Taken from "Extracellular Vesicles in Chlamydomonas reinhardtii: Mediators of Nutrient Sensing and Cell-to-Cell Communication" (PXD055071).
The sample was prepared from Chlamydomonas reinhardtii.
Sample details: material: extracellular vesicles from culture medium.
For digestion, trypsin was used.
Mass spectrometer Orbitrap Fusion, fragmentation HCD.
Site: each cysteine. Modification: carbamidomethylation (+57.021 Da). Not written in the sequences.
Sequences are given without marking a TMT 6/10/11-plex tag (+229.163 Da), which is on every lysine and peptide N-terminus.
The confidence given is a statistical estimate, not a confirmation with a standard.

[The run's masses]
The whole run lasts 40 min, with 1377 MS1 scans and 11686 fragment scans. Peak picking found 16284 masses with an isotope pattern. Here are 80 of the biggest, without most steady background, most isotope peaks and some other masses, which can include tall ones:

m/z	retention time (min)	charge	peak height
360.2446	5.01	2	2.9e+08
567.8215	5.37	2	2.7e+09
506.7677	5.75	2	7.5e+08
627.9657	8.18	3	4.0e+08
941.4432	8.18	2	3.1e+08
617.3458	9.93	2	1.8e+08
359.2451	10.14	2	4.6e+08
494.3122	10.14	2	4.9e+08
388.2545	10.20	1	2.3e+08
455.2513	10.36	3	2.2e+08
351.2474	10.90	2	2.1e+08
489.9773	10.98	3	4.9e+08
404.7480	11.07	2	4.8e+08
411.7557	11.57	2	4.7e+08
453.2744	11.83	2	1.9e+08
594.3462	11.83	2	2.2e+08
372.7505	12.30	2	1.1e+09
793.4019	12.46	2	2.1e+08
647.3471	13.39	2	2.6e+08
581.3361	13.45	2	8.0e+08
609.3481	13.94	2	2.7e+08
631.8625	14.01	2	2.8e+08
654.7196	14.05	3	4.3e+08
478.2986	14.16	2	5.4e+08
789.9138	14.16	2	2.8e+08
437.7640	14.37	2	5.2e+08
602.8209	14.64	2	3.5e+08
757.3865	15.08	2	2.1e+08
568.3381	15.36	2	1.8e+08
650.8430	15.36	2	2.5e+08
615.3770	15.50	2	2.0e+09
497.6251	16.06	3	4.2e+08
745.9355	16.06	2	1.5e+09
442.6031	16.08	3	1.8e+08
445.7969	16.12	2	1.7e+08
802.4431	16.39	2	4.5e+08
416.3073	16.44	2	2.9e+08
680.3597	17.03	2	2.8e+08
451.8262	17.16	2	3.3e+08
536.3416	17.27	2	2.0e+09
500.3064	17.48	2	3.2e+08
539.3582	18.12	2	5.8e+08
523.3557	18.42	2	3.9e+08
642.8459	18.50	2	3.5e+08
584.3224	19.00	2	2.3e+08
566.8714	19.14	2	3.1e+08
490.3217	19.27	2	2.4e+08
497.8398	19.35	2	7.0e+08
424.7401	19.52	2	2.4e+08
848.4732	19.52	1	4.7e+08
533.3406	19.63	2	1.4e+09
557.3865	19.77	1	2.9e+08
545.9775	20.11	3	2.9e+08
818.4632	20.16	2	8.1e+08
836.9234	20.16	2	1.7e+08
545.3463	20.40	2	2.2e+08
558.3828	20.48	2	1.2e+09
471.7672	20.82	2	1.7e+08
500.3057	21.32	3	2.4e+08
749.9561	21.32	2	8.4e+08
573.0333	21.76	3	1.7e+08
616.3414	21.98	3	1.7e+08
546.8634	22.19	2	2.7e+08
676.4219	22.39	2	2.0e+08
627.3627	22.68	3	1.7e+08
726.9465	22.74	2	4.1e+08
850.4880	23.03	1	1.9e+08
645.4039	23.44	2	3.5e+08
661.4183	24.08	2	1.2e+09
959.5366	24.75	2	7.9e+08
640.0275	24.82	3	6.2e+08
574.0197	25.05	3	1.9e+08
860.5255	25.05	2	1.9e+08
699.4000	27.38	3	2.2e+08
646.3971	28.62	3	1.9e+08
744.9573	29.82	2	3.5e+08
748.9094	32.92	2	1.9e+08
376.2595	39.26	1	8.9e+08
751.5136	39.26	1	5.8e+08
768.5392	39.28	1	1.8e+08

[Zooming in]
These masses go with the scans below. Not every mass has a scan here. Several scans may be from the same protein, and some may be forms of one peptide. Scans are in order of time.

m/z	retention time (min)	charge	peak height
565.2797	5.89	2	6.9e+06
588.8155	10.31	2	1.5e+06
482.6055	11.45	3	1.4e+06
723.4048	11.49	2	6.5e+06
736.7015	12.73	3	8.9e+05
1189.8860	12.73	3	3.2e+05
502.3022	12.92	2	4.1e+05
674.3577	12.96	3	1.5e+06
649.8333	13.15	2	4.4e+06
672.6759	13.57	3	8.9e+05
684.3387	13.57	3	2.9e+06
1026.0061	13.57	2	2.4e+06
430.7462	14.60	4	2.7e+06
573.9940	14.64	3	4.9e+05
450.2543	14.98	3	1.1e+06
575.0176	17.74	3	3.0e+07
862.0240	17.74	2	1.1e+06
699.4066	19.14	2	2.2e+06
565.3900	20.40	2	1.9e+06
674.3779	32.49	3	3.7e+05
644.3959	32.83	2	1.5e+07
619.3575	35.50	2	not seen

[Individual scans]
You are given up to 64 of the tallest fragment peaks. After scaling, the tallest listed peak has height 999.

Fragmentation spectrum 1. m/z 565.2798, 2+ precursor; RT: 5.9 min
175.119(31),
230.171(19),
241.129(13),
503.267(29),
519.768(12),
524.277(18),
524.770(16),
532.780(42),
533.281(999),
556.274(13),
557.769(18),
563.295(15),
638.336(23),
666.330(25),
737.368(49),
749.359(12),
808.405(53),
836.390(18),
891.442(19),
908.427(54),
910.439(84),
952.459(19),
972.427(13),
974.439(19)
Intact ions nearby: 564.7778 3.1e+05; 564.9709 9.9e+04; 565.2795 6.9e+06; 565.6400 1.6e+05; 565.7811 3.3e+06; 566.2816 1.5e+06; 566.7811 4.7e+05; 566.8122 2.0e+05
Fragment matches: y1 +R at 175.12, b3 +SGE at 503.27, b4 +Y at 666.33, b5 +A at 737.37, b6 +A at 808.41, y5-64 at 563.30, y7-64 at 749.36, b7-64 at 891.44, a4 at 638.34, parent-64^2 at 533.28, parent-18^2 at 556.27, whole tag at 230.17
Possible identities:
#1 SGEYAAM(+15.99)R - 0.90
From: Uncharacterized protein (CHLRE_08g362550v5, A8J4D6)

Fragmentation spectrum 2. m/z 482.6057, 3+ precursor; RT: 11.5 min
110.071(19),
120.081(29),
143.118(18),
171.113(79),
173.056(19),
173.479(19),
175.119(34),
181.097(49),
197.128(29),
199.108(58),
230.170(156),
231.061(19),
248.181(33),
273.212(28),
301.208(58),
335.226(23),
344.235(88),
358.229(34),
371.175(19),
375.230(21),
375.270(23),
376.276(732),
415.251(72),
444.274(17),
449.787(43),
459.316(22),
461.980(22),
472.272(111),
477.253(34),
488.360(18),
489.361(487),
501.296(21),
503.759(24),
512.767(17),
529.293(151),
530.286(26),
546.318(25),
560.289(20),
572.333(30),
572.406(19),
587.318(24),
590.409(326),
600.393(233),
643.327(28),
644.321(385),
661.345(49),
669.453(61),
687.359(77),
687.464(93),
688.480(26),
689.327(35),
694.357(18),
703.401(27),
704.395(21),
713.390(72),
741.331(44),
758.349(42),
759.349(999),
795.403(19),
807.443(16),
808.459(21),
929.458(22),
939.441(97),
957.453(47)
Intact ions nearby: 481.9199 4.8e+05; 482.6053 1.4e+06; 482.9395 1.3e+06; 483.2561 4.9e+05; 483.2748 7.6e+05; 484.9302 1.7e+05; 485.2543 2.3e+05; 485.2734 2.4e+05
Fragment matches: y1 +K at 376.28, y2 +I at 489.36, y3 +T at 590.41, y4 +P at 687.46, y4^2 at 344.24, b1 +A at 301.21, b2 +G at 358.23, b3 +G at 415.25, b4 +G at 472.27, b5 +G at 529.29, b6 +D at 644.32, b7 +D at 759.35, b9 +PT at 957.45, y4-18 at 669.45, y4-18^2 at 335.23, b7-18 at 741.33, b9-18 at 939.44, a1 at 273.21, a4 at 444.27, a5 at 501.30, a9 at 929.46, int. PT-28 at 171.11, int. GD at 173.06, int. PT-18 at 181.10, int. PT at 199.11, int. DD at 231.06, whole tag at 230.17
Possible identities:
#1 AGGGGDDPTIK - 0.99
From: protein disulfide-isomerase (CHLRE_01g033550v5, A8HQT1)

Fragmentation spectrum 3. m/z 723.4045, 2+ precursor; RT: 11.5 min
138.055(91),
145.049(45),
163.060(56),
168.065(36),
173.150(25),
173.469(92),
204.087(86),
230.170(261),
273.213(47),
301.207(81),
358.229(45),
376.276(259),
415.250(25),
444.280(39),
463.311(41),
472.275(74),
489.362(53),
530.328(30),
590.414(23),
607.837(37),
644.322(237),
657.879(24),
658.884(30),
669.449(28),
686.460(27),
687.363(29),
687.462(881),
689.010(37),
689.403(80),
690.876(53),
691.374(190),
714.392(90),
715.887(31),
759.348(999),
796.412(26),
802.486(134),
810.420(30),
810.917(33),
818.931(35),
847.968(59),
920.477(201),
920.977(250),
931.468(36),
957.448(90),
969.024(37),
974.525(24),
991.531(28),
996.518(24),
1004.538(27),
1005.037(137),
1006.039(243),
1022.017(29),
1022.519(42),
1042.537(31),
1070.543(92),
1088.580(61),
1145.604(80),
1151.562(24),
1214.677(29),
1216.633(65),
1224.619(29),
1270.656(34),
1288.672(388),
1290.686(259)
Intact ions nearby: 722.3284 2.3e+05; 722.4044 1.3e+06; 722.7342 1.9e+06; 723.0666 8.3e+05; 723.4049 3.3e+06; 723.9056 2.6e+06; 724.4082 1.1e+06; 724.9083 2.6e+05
The same neutral mass as scan 2, at another charge and at about the same time. The peaks in common include scan 2's b4, b6, b7, b9, y1, y2, y3 and y4.
Fragment matches: y1 +K at 376.28, y2 +I at 489.36, y3 +T at 590.41, y4 +P at 687.46, y5 +D at 802.49, y9 at 1088.58, y10 +G at 1145.60, b1 +A at 301.21, b2 +G at 358.23, b3 +G at 415.25, b4 +G at 472.28, b6 +GD at 644.32, b7 +D at 759.35, b9 +PT at 957.45, b10 +I at 1070.54, y4-18 at 669.45, a1 at 273.21, a4 at 444.28, a10 at 1042.54, parent-18^2 at 714.39, whole tag at 230.17
Possible identities:
#1 AGGGGDDPTIK - 0.99
From: protein disulfide-isomerase (CHLRE_01g033550v5, A8HQT1)

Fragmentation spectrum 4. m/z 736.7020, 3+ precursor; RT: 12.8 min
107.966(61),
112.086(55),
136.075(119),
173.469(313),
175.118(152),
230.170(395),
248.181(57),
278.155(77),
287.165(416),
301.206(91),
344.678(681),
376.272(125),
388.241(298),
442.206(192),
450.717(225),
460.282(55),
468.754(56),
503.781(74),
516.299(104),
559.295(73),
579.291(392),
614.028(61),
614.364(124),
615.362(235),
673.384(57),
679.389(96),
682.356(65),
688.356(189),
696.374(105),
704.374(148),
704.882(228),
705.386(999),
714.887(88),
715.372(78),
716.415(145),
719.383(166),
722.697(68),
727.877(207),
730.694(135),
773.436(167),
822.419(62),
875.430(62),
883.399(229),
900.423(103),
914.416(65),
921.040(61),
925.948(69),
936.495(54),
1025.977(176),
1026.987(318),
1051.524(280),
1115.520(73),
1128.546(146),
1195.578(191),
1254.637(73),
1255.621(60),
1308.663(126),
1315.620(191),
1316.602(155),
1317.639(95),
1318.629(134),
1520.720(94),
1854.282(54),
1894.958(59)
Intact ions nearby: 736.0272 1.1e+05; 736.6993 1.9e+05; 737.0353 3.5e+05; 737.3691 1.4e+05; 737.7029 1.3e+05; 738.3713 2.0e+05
Fragment matches: y1 +R at 175.12, y4^2 +QNR at 287.17, y5 +D at 688.36, y5^2 at 344.68, y7 +PN(+0.98) at 900.42, y7^2 at 450.72, y10^2 +SGL at 579.29, b3 +QTG at 516.30, b4 +V at 615.36, b5 +T at 716.42, b6 +G at 773.44, b7 +Y at 936.50, b8 +D at 1051.52, b10 +SG at 1195.58, b11 +L at 1308.66, y7-17 at 883.40, y7-17^2 at 442.21, parent-18^3 at 730.69, immonium R-17 at 112.09, immonium Y at 136.08, whole tag at 230.17
Possible identities:
#1 QTGVTGYDSGLPN(+0.98)DQNRR - 0.99
From: Peptidase M11 gametolysin domain-containing protein (CHLRE_06g278152v5, A0A2K3DP11)

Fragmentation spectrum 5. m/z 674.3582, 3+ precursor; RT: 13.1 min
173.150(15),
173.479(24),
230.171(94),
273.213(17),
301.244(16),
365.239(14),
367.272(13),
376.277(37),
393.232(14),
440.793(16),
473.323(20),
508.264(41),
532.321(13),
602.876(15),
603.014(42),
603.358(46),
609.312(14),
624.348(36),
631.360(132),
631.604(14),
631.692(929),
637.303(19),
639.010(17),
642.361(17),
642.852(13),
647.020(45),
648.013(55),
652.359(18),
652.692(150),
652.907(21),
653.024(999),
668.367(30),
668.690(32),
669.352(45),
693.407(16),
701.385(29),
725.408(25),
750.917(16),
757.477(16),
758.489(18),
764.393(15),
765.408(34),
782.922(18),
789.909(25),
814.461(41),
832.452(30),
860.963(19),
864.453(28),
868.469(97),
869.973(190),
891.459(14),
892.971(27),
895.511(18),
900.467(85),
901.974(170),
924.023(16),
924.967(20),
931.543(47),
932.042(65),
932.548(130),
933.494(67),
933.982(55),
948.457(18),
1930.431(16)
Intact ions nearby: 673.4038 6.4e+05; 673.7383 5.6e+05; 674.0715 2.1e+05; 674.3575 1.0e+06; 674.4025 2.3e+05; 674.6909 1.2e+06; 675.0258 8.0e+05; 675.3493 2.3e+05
Fragment matches: y1 +K at 376.28, y2^2 +K at 367.27, y3^2 +M(+15.99) at 440.79, b1 +Y at 393.23, b2 +D at 508.26, b3 +E at 637.30, b6-64 at 948.46, a1 at 365.24, a3 at 609.31, parent-64^3 at 653.02, parent-17^3 at 668.69, whole tag at 230.17
Possible identities:
#1 YDEM(+15.99)VEEM(+15.99)KK - 0.90
From: 14-3-3-like protein (P52908)

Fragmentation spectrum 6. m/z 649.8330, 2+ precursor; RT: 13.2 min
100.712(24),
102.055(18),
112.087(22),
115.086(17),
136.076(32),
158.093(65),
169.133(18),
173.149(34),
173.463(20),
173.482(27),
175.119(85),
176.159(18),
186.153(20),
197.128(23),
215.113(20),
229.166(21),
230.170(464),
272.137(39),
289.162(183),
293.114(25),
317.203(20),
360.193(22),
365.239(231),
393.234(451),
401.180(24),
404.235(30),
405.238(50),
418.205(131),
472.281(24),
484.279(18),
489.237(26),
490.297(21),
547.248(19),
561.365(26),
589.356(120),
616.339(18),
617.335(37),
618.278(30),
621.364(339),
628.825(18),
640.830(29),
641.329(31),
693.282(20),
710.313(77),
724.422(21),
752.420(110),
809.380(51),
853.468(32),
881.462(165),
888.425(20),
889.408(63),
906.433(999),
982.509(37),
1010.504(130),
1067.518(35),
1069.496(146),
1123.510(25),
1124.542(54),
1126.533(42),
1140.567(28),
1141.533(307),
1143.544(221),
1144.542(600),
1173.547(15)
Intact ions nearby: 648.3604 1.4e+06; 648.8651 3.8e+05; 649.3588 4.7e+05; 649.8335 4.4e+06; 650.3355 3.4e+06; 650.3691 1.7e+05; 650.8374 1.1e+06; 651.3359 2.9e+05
Fragment matches: y1 +R at 175.12, y3 +GG at 289.16, y4 +E at 418.21, y5 +E at 547.25, y6 +Y at 710.31, y7 +V at 809.38, y8 +P at 906.43, b1 +Y at 393.23, b3 +PV at 589.36, b4 +Y at 752.42, b5 +E at 881.46, b6 +E at 1010.50, b7 +G at 1067.52, b8 +G at 1124.54, y1-17 at 158.09, y2-17 at 215.11, y3-17 at 272.14, y4-17 at 401.18, y6-17 at 693.28, y8-18 at 888.43, y8-17 at 889.41, b2-18 at 472.28, a1 at 365.24, a3 at 561.37, a4 at 724.42, a5 at 853.47, a6 at 982.51, parent-18^2 at 640.83, int. PV-28 at 169.13, int. PV at 197.13, int. YE at 293.11, int. PVY at 360.19, int. PVYE at 489.24, int. PVYEE at 618.28, immonium E at 102.06, immonium R-17 at 112.09, immonium Y at 136.08, whole tag at 230.17, parent-18^2 M+1 at 641.33
Possible identities:
#1 YPVYEEGGR - 0.99
From: Large ribosomal subunit protein bL28c (CHLRE_06g265800v5, A8HWS8)

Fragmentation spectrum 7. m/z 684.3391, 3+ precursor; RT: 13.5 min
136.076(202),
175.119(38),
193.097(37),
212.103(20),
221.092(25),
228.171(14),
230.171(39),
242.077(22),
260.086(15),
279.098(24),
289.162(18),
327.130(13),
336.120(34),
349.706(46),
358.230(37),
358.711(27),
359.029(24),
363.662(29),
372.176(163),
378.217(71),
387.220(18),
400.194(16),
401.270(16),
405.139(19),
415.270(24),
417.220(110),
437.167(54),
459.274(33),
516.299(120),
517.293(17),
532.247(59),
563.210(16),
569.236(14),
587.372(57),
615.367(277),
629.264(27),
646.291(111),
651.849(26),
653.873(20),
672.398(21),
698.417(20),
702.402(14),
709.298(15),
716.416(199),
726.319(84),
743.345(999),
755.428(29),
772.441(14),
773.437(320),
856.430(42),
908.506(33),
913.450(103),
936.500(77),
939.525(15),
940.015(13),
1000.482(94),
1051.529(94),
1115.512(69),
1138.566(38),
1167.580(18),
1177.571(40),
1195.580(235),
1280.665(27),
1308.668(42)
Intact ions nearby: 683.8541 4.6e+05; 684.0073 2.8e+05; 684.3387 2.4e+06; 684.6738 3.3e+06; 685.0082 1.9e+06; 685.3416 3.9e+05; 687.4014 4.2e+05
Compared with scan 4, this peptide measures about 157.09 Da lighter. The peaks in common include that scan's b4, b5, b6, b7, b8, b10, b11 and y1. Moved by the same mass, divided by the ion's charge: that scan's y7 to 743.35 (y6 here), y7^2 to 372.18 (y6^2 here).
Fragment matches: y1 +R at 175.12, y2 +N at 289.16, y3 +Q at 417.22, y4 +D at 532.25, y5 +N at 646.29, y6 +P at 743.35, y6^2 at 372.18, y7 +L at 856.43, y8 +G at 913.45, y9 +S at 1000.48, y10 +D at 1115.51, b1 +Q at 358.23, b2 +T at 459.27, b3 +G at 516.30, b4 +V at 615.37, b5 +T at 716.42, b6 +G at 773.44, b7 +Y at 936.50, b8 +D at 1051.53, b9 +S at 1138.57, b10 +G at 1195.58, b11 +L at 1308.67, y3-17 at 400.19, y5-17 at 629.26, y6-17 at 726.32, y6-17^2 at 363.66, b6-18 at 755.43, b10-18 at 1177.57, a4 at 587.37, a7 at 908.51, a10 at 1167.58, a11 at 1280.67, int. GY-28 at 193.10, int. PN at 212.10, int. GY at 221.09, int. DSG-18 at 242.08, int. DSG at 260.09, int. YD at 279.10, int. PND at 327.13, int. GYD at 336.12, int. TGYD at 437.17, int. PNDQN at 569.24, immonium Y at 136.08, whole tag at 230.17
Possible identities:
#1 QTGVTGYDSGLPNDQNR - 0.99
From: Peptidase M11 gametolysin domain-containing protein (CHLRE_06g278152v5, A0A2K3DP11)

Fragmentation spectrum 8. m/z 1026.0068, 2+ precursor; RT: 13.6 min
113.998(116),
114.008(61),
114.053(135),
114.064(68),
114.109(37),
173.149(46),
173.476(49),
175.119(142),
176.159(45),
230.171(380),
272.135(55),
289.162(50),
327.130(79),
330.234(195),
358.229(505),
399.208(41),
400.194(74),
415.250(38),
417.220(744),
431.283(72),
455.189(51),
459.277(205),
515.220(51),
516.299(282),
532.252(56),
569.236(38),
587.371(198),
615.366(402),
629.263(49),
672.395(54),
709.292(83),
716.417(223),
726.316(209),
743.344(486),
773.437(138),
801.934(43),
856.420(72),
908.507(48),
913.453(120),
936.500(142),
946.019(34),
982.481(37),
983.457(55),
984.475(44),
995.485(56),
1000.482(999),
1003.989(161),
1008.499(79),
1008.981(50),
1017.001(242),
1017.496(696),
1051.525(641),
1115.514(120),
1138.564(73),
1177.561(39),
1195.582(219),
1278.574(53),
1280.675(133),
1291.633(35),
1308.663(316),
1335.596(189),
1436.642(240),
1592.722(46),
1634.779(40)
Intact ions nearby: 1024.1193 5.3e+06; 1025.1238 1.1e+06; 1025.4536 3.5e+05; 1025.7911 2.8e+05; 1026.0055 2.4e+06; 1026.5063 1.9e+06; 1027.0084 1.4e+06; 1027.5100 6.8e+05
The same neutral mass as scan 7, at another charge and at about the same time. The peaks in common include that scan's y2, y3, y4, y6, y7, y8, y9 and y10.
Fragment matches: y1 +R at 175.12, y2 +N at 289.16, y3 +Q at 417.22, y4 +D at 532.25, y6 +PN at 743.34, y7 +L at 856.42, y8 +G at 913.45, y9 +S at 1000.48, y10 +D at 1115.51, y11 +Y at 1278.57, y12 +G at 1335.60, y13 +T at 1436.64, y15 +GV at 1592.72, b1 +Q at 358.23, b2 +T at 459.28, b3 +G at 516.30, b4 +V at 615.37, b5 +T at 716.42, b6 +G at 773.44, b7 +Y at 936.50, b8 +D at 1051.53, b9 +S at 1138.56, b10 +G at 1195.58, b11 +L at 1308.66, b14 +PND at 1634.78, y2-17 at 272.14, y3-18 at 399.21, y3-17 at 400.19, y4-17 at 515.22, y5-17 at 629.26, y6-17 at 726.32, y9-17 at 983.46, b10-18 at 1177.56, b11-17 at 1291.63, a1 at 330.23, a2 at 431.28, a4 at 587.37, a7 at 908.51, a11 at 1280.68, parent-18^2 at 1017.00, parent-17^2 at 1017.50, int. PND at 327.13, int. PNDQ at 455.19, int. PNDQN at 569.24, whole tag at 230.17
Possible identities:
#1 QTGVTGYDSGLPNDQNR - 0.99
From: Peptidase M11 gametolysin domain-containing protein (CHLRE_06g278152v5, A0A2K3DP11)

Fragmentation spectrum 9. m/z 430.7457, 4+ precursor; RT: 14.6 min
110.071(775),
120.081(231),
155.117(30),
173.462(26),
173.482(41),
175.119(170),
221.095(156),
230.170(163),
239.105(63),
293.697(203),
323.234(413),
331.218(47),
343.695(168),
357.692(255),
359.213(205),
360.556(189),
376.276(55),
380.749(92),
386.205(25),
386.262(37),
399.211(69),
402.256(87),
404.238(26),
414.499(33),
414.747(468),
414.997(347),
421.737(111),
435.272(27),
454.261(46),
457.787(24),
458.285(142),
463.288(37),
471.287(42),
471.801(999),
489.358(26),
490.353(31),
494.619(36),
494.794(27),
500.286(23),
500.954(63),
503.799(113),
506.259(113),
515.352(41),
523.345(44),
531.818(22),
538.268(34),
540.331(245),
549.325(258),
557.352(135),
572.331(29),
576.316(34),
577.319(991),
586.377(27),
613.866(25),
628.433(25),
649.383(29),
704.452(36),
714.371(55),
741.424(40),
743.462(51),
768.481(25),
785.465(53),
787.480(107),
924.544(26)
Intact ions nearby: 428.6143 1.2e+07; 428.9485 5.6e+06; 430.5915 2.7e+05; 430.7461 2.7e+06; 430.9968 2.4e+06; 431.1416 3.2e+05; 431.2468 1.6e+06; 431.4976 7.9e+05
Fragment matches: y1 +R at 175.12, y3^2 +LK at 323.23, y4^2 +D at 380.75, y6^2 +M(+15.99)V at 503.80, y7^2 +H at 572.33, b1 +E at 359.21, b3 +AF at 577.32, b4 +H at 714.37, b4^2 at 357.69, y2-17 at 515.35, y3-17 at 628.43, y4-17 at 743.46, y6-64^2 at 471.80, y6-18^2 at 494.79, y7-64^2 at 540.33, a1 at 331.22, a2 at 402.26, a3 at 549.33, parent-64^4 at 414.75, int. DLK at 586.38, immonium H at 110.07, immonium F at 120.08, whole tag at 230.17, parent-64^4 M+1 at 415.00
Possible identities:
#1 EAFHM(+15.99)VDLKR - 0.98
From: Uncharacterized protein (CHLRE_08g362550v5, A8J4D6)

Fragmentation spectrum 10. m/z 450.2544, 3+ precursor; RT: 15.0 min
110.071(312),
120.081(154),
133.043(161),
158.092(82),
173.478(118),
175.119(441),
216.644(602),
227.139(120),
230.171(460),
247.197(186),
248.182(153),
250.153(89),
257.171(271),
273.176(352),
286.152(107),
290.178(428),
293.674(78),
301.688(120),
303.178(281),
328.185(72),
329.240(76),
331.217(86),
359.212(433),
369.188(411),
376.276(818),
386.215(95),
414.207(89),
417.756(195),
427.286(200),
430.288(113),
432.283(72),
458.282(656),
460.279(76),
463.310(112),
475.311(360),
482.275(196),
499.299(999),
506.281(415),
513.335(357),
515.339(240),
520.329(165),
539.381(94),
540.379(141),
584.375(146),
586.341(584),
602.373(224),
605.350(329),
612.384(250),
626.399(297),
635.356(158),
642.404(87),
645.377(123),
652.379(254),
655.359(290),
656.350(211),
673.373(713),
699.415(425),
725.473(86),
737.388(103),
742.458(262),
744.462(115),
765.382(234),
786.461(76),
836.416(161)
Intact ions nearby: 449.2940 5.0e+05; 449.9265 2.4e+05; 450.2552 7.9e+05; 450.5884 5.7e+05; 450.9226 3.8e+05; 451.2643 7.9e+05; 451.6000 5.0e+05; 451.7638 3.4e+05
Fragment matches: y1 +K at 376.28, y2 +H at 513.34, y2^2 at 257.17, y3 +A at 584.38, b2 +FE at 506.28, b3 +V at 605.35, b4 +C at 765.38, b5 +A at 836.42, a4 at 737.39, immonium H at 110.07, immonium F at 120.08, immonium C(cam) at 133.04, whole tag at 230.17
Possible identities:
#1 FEVCAHK - 0.80
#2 EVQSILM(+15.99)QR - 0.15
The evidence is split between these peptides.
From: alpha-mannosidase (CHLRE_10g437950v5, A0A2K3DAA6), if the peptide is right

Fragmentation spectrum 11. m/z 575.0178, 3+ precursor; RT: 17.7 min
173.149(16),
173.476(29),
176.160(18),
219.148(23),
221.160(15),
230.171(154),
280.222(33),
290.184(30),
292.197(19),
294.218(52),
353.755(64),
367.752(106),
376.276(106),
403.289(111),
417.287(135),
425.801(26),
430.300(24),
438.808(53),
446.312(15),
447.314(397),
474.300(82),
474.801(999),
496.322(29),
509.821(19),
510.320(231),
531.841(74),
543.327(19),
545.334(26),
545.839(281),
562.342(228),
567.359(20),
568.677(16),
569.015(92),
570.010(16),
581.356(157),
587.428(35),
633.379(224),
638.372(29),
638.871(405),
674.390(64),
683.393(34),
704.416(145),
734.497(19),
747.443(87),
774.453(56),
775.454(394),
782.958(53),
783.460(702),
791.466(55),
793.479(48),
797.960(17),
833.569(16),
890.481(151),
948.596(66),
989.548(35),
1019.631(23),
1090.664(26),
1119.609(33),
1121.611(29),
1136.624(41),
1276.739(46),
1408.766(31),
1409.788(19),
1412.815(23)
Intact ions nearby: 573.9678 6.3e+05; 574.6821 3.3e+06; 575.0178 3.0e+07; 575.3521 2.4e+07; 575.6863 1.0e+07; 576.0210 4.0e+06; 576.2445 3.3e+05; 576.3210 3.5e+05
Fragment matches: y1 +K at 376.28, y2 +A at 447.31, y3 +D at 562.34, y4 +A at 633.38, y5 +A at 704.42, y6 +A at 775.45, y7 +D at 890.48, y8 +V at 989.55, y9 +F at 1136.62, b1 +K at 587.43, b1^2 at 294.22, b2 +F at 734.50, b2^2 at 367.75, b3 +V at 833.57, b3^2 at 417.29, b4 +D at 948.60, b4^2 at 474.80, b5 +A at 1019.63, b5^2 at 510.32, b6 +A at 1090.66, b6^2 at 545.84, b7^2 +A at 581.36, b8 +D at 1276.74, b8^2 at 638.87, b9^2 +A at 674.39, parent-18^3 at 569.02, whole tag at 230.17
Possible identities:
#1 KFVDAAADAK - 0.99
From: protein disulfide-isomerase (CHLRE_01g033550v5, A8HQT1)

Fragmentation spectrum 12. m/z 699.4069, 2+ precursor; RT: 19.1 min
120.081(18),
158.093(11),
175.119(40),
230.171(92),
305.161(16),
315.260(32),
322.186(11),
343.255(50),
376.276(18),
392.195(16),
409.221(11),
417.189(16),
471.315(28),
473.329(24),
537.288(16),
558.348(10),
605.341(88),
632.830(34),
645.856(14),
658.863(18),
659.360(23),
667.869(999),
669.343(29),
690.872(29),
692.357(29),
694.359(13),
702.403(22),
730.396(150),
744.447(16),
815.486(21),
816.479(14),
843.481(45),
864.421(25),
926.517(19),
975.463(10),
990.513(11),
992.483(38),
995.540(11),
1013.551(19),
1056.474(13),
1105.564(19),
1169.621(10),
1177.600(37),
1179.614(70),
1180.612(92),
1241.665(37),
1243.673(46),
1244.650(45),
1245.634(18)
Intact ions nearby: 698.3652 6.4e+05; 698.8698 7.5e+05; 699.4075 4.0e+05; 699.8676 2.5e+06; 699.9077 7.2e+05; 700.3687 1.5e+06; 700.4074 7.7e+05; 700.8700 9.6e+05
Fragment matches: y1 +K at 376.28, b4 at 694.36, y5-18 at 815.49, y5-17 at 816.48, immonium F at 120.08, whole tag at 230.17
Possible identities:
#1 SFTELSQK - 0.65
From: Protein kinase domain-containing protein (CHLRE_17g700133v5, A0A2K3CNV4), if the peptide is right

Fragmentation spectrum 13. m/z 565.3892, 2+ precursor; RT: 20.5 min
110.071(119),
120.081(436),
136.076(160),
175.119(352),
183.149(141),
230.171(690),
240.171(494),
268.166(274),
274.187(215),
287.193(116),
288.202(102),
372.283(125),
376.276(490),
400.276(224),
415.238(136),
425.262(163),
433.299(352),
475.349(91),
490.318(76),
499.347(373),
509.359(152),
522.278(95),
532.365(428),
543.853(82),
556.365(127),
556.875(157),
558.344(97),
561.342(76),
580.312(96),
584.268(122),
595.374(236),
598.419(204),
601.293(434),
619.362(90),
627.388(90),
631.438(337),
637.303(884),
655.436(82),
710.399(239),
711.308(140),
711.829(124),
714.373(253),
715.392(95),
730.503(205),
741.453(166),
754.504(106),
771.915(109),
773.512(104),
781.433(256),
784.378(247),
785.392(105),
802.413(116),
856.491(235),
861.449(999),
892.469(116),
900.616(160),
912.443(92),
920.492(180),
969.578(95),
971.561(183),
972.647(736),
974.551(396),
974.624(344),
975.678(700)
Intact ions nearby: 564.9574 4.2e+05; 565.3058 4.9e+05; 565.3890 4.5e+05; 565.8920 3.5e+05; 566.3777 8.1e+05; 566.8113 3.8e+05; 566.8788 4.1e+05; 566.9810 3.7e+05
Fragment matches: y1 +K at 376.28, y2 +V at 475.35, y3 +G at 532.37, y4 +V at 631.44, y5 +V at 730.50, b1 +G at 287.19, b2 +L at 400.28, b3 +V at 499.35, b4 +V at 598.42, b5 +G at 655.44, b6 +V at 754.50, a2 at 372.28, parent-17^2 at 556.88, whole tag at 230.17
Possible identities:
#1 GLVVGVK - 0.99
From: Protein kinase domain-containing protein (CHLRE_06g310100v5, A0A2K3DRM4)

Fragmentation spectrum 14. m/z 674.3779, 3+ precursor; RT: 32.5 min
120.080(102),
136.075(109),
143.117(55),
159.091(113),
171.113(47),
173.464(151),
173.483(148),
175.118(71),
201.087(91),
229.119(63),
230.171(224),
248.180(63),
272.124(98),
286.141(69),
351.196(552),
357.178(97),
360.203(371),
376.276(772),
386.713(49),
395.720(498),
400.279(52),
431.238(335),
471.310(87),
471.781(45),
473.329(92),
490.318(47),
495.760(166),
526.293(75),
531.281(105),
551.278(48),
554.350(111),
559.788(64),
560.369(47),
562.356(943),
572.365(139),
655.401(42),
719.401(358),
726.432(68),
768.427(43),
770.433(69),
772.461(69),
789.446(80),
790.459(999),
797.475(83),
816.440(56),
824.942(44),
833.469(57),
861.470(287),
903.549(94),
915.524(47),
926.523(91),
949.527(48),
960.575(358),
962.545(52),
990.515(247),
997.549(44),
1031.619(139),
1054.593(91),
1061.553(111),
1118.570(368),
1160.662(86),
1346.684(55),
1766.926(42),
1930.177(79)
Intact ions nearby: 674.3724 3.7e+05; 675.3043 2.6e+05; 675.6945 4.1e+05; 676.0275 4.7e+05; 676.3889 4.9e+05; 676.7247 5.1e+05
Fragment matches: y1 +K at 376.28, y2 +W at 562.36, y4 +DL at 790.46, y5 +I at 903.55, y6 +G at 960.58, y7 +A at 1031.62, y8 +E at 1160.66, b2 +GI at 400.28, b3 +A at 471.31, b4 +T at 572.37, b5 +M(+15.99) at 719.40, b7 +AA at 861.47, b8 +E at 990.52, b9 +A at 1061.55, b10 +G at 1118.57, b12 +ID at 1346.68, y4-18 at 772.46, y6-18^2 at 471.78, b4-18 at 554.35, b5-64 at 655.40, b6-64 at 726.43, b7-64 at 797.48, b9-64 at 997.55, int. GI-28 at 143.12, int. GI at 171.11, int. AE at 201.09, int. ID at 229.12, int. AAE at 272.12, int. GID at 286.14, int. AGID at 357.18, immonium W at 159.09, whole tag at 230.17
Possible identities:
#1 GIATM(+15.99)AAEAGIDLWK - 0.99
From: Large ribosomal subunit protein bL28c (CHLRE_06g265800v5, A8HWS8)

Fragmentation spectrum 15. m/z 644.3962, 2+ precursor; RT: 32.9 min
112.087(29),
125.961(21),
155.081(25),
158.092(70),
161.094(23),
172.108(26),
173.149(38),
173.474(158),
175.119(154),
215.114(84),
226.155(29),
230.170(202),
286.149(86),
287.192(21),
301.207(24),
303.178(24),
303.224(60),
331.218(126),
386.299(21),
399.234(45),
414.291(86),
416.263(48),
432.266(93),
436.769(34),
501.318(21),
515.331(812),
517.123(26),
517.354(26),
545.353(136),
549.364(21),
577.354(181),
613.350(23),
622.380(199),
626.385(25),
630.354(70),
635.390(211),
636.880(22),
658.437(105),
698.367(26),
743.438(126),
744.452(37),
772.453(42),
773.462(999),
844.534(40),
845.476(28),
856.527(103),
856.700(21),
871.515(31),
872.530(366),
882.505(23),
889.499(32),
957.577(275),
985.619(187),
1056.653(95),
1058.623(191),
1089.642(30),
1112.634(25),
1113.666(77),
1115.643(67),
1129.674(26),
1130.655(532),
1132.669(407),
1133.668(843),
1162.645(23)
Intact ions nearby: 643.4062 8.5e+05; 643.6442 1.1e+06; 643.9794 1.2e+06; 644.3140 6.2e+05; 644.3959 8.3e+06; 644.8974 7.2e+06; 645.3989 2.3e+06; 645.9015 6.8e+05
Fragment matches: y1 +R at 175.12, y3 +AG at 303.18, y4 +L at 416.26, y5 +V at 515.33, y6 +D at 630.35, y7 +L at 743.44, y8 +L at 856.53, y9 +T at 957.58, b1 +T at 331.22, b2 +T at 432.27, b3 +L at 545.35, b4 +L at 658.44, b5 +D at 773.46, b6 +V at 872.53, b7 +L at 985.62, b8 +A at 1056.65, b9 +G at 1113.67, y1-17 at 158.09, y2-17 at 215.11, y3-17 at 286.15, y4-17 at 399.23, a1 at 303.22, a3 at 517.35, a6 at 844.53, parent-18^2 at 635.39, immonium R-17 at 112.09, whole tag at 230.17
Possible identities:
#1 TTLLDVLAGR - 0.99
From: ABC transporter domain-containing protein (CHLRE_16g648700v5, A0A2K3CSN6)

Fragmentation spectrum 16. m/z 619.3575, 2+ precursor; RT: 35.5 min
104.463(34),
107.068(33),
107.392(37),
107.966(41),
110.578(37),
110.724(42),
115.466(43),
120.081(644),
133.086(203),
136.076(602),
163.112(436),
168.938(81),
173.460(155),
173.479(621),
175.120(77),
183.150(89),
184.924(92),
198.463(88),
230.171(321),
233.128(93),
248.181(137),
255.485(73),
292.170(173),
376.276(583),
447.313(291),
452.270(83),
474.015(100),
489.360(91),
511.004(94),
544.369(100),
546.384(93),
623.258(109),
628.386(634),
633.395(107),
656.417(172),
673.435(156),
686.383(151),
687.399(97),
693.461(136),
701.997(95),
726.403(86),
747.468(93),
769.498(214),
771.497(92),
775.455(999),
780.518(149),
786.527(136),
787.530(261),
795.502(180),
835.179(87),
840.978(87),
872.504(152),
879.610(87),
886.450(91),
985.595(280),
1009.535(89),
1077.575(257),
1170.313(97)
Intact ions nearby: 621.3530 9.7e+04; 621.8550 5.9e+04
Fragment matches: -
Possible identities: no confident match

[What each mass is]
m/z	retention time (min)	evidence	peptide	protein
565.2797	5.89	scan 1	SGEYAAM(+15.99)R	Uncharacterized protein (A8J4D6)
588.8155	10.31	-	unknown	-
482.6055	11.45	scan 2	AGGGGDDPTIK	protein disulfide-isomerase (A8HQT1)
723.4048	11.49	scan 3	AGGGGDDPTIK	protein disulfide-isomerase (A8HQT1)
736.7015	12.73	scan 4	QTGVTGYDSGLPN(+0.98)DQNRR	Peptidase M11 gametolysin domain-containing protein (A0A2K3DP11)
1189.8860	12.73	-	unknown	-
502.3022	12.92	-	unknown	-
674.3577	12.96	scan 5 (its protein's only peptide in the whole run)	YDEM(+15.99)VEEM(+15.99)KK	14-3-3-like protein (P52908) (rests on one peptide)
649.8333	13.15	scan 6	YPVYEEGGR	Large ribosomal subunit protein bL28c (A8HWS8)
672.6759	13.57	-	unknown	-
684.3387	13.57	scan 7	QTGVTGYDSGLPNDQNR	Peptidase M11 gametolysin domain-containing protein (A0A2K3DP11)
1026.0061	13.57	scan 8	QTGVTGYDSGLPNDQNR	Peptidase M11 gametolysin domain-containing protein (A0A2K3DP11)
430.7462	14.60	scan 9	EAFHM(+15.99)VDLKR	Uncharacterized protein (A8J4D6)
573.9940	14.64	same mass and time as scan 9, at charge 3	EAFHM(+15.99)VDLKR	Uncharacterized protein (A8J4D6)
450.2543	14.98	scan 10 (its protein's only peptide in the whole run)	FEVCAHK (uncertain)	alpha-mannosidase (A0A2K3DAA6), if the peptide is right (rests on one peptide)
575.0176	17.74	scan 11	KFVDAAADAK	protein disulfide-isomerase (A8HQT1)
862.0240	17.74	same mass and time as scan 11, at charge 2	KFVDAAADAK	protein disulfide-isomerase (A8HQT1)
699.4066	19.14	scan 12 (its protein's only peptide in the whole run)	SFTELSQK (uncertain)	Protein kinase domain-containing protein (A0A2K3CNV4), if the peptide is right (rests on one peptide)
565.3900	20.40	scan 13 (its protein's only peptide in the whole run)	GLVVGVK	Protein kinase domain-containing protein (A0A2K3DRM4) (rests on one peptide)
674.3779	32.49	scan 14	GIATM(+15.99)AAEAGIDLWK	Large ribosomal subunit protein bL28c (A8HWS8)
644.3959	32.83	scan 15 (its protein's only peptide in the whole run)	TTLLDVLAGR	ABC transporter domain-containing protein (A0A2K3CSN6) (rests on one peptide)
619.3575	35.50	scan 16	unknown	-

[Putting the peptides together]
- Scans 1 and 9: 2 peptides of Uncharacterized protein (CHLRE_08g362550v5, A8J4D6). These scans cover residues 232-239 and 303-312 of its 342 residues.
- Scans 2, 3 and 11: 2 peptides of protein disulfide-isomerase (CHLRE_01g033550v5, A8HQT1). These scans cover residues 20-30 and 165-174 of its 254 residues.
- Scans 4, 7 and 8: 2 peptides of Peptidase M11 gametolysin domain-containing protein (CHLRE_06g278152v5, A0A2K3DP11). These scans cover residues 576-593 of its 1036 residues.
- Scans 6 and 14: 2 peptides of Large ribosomal subunit protein bL28c (CHLRE_06g265800v5, A8HWS8). These scans cover residues 95-109 and 154-162 of its 195 residues.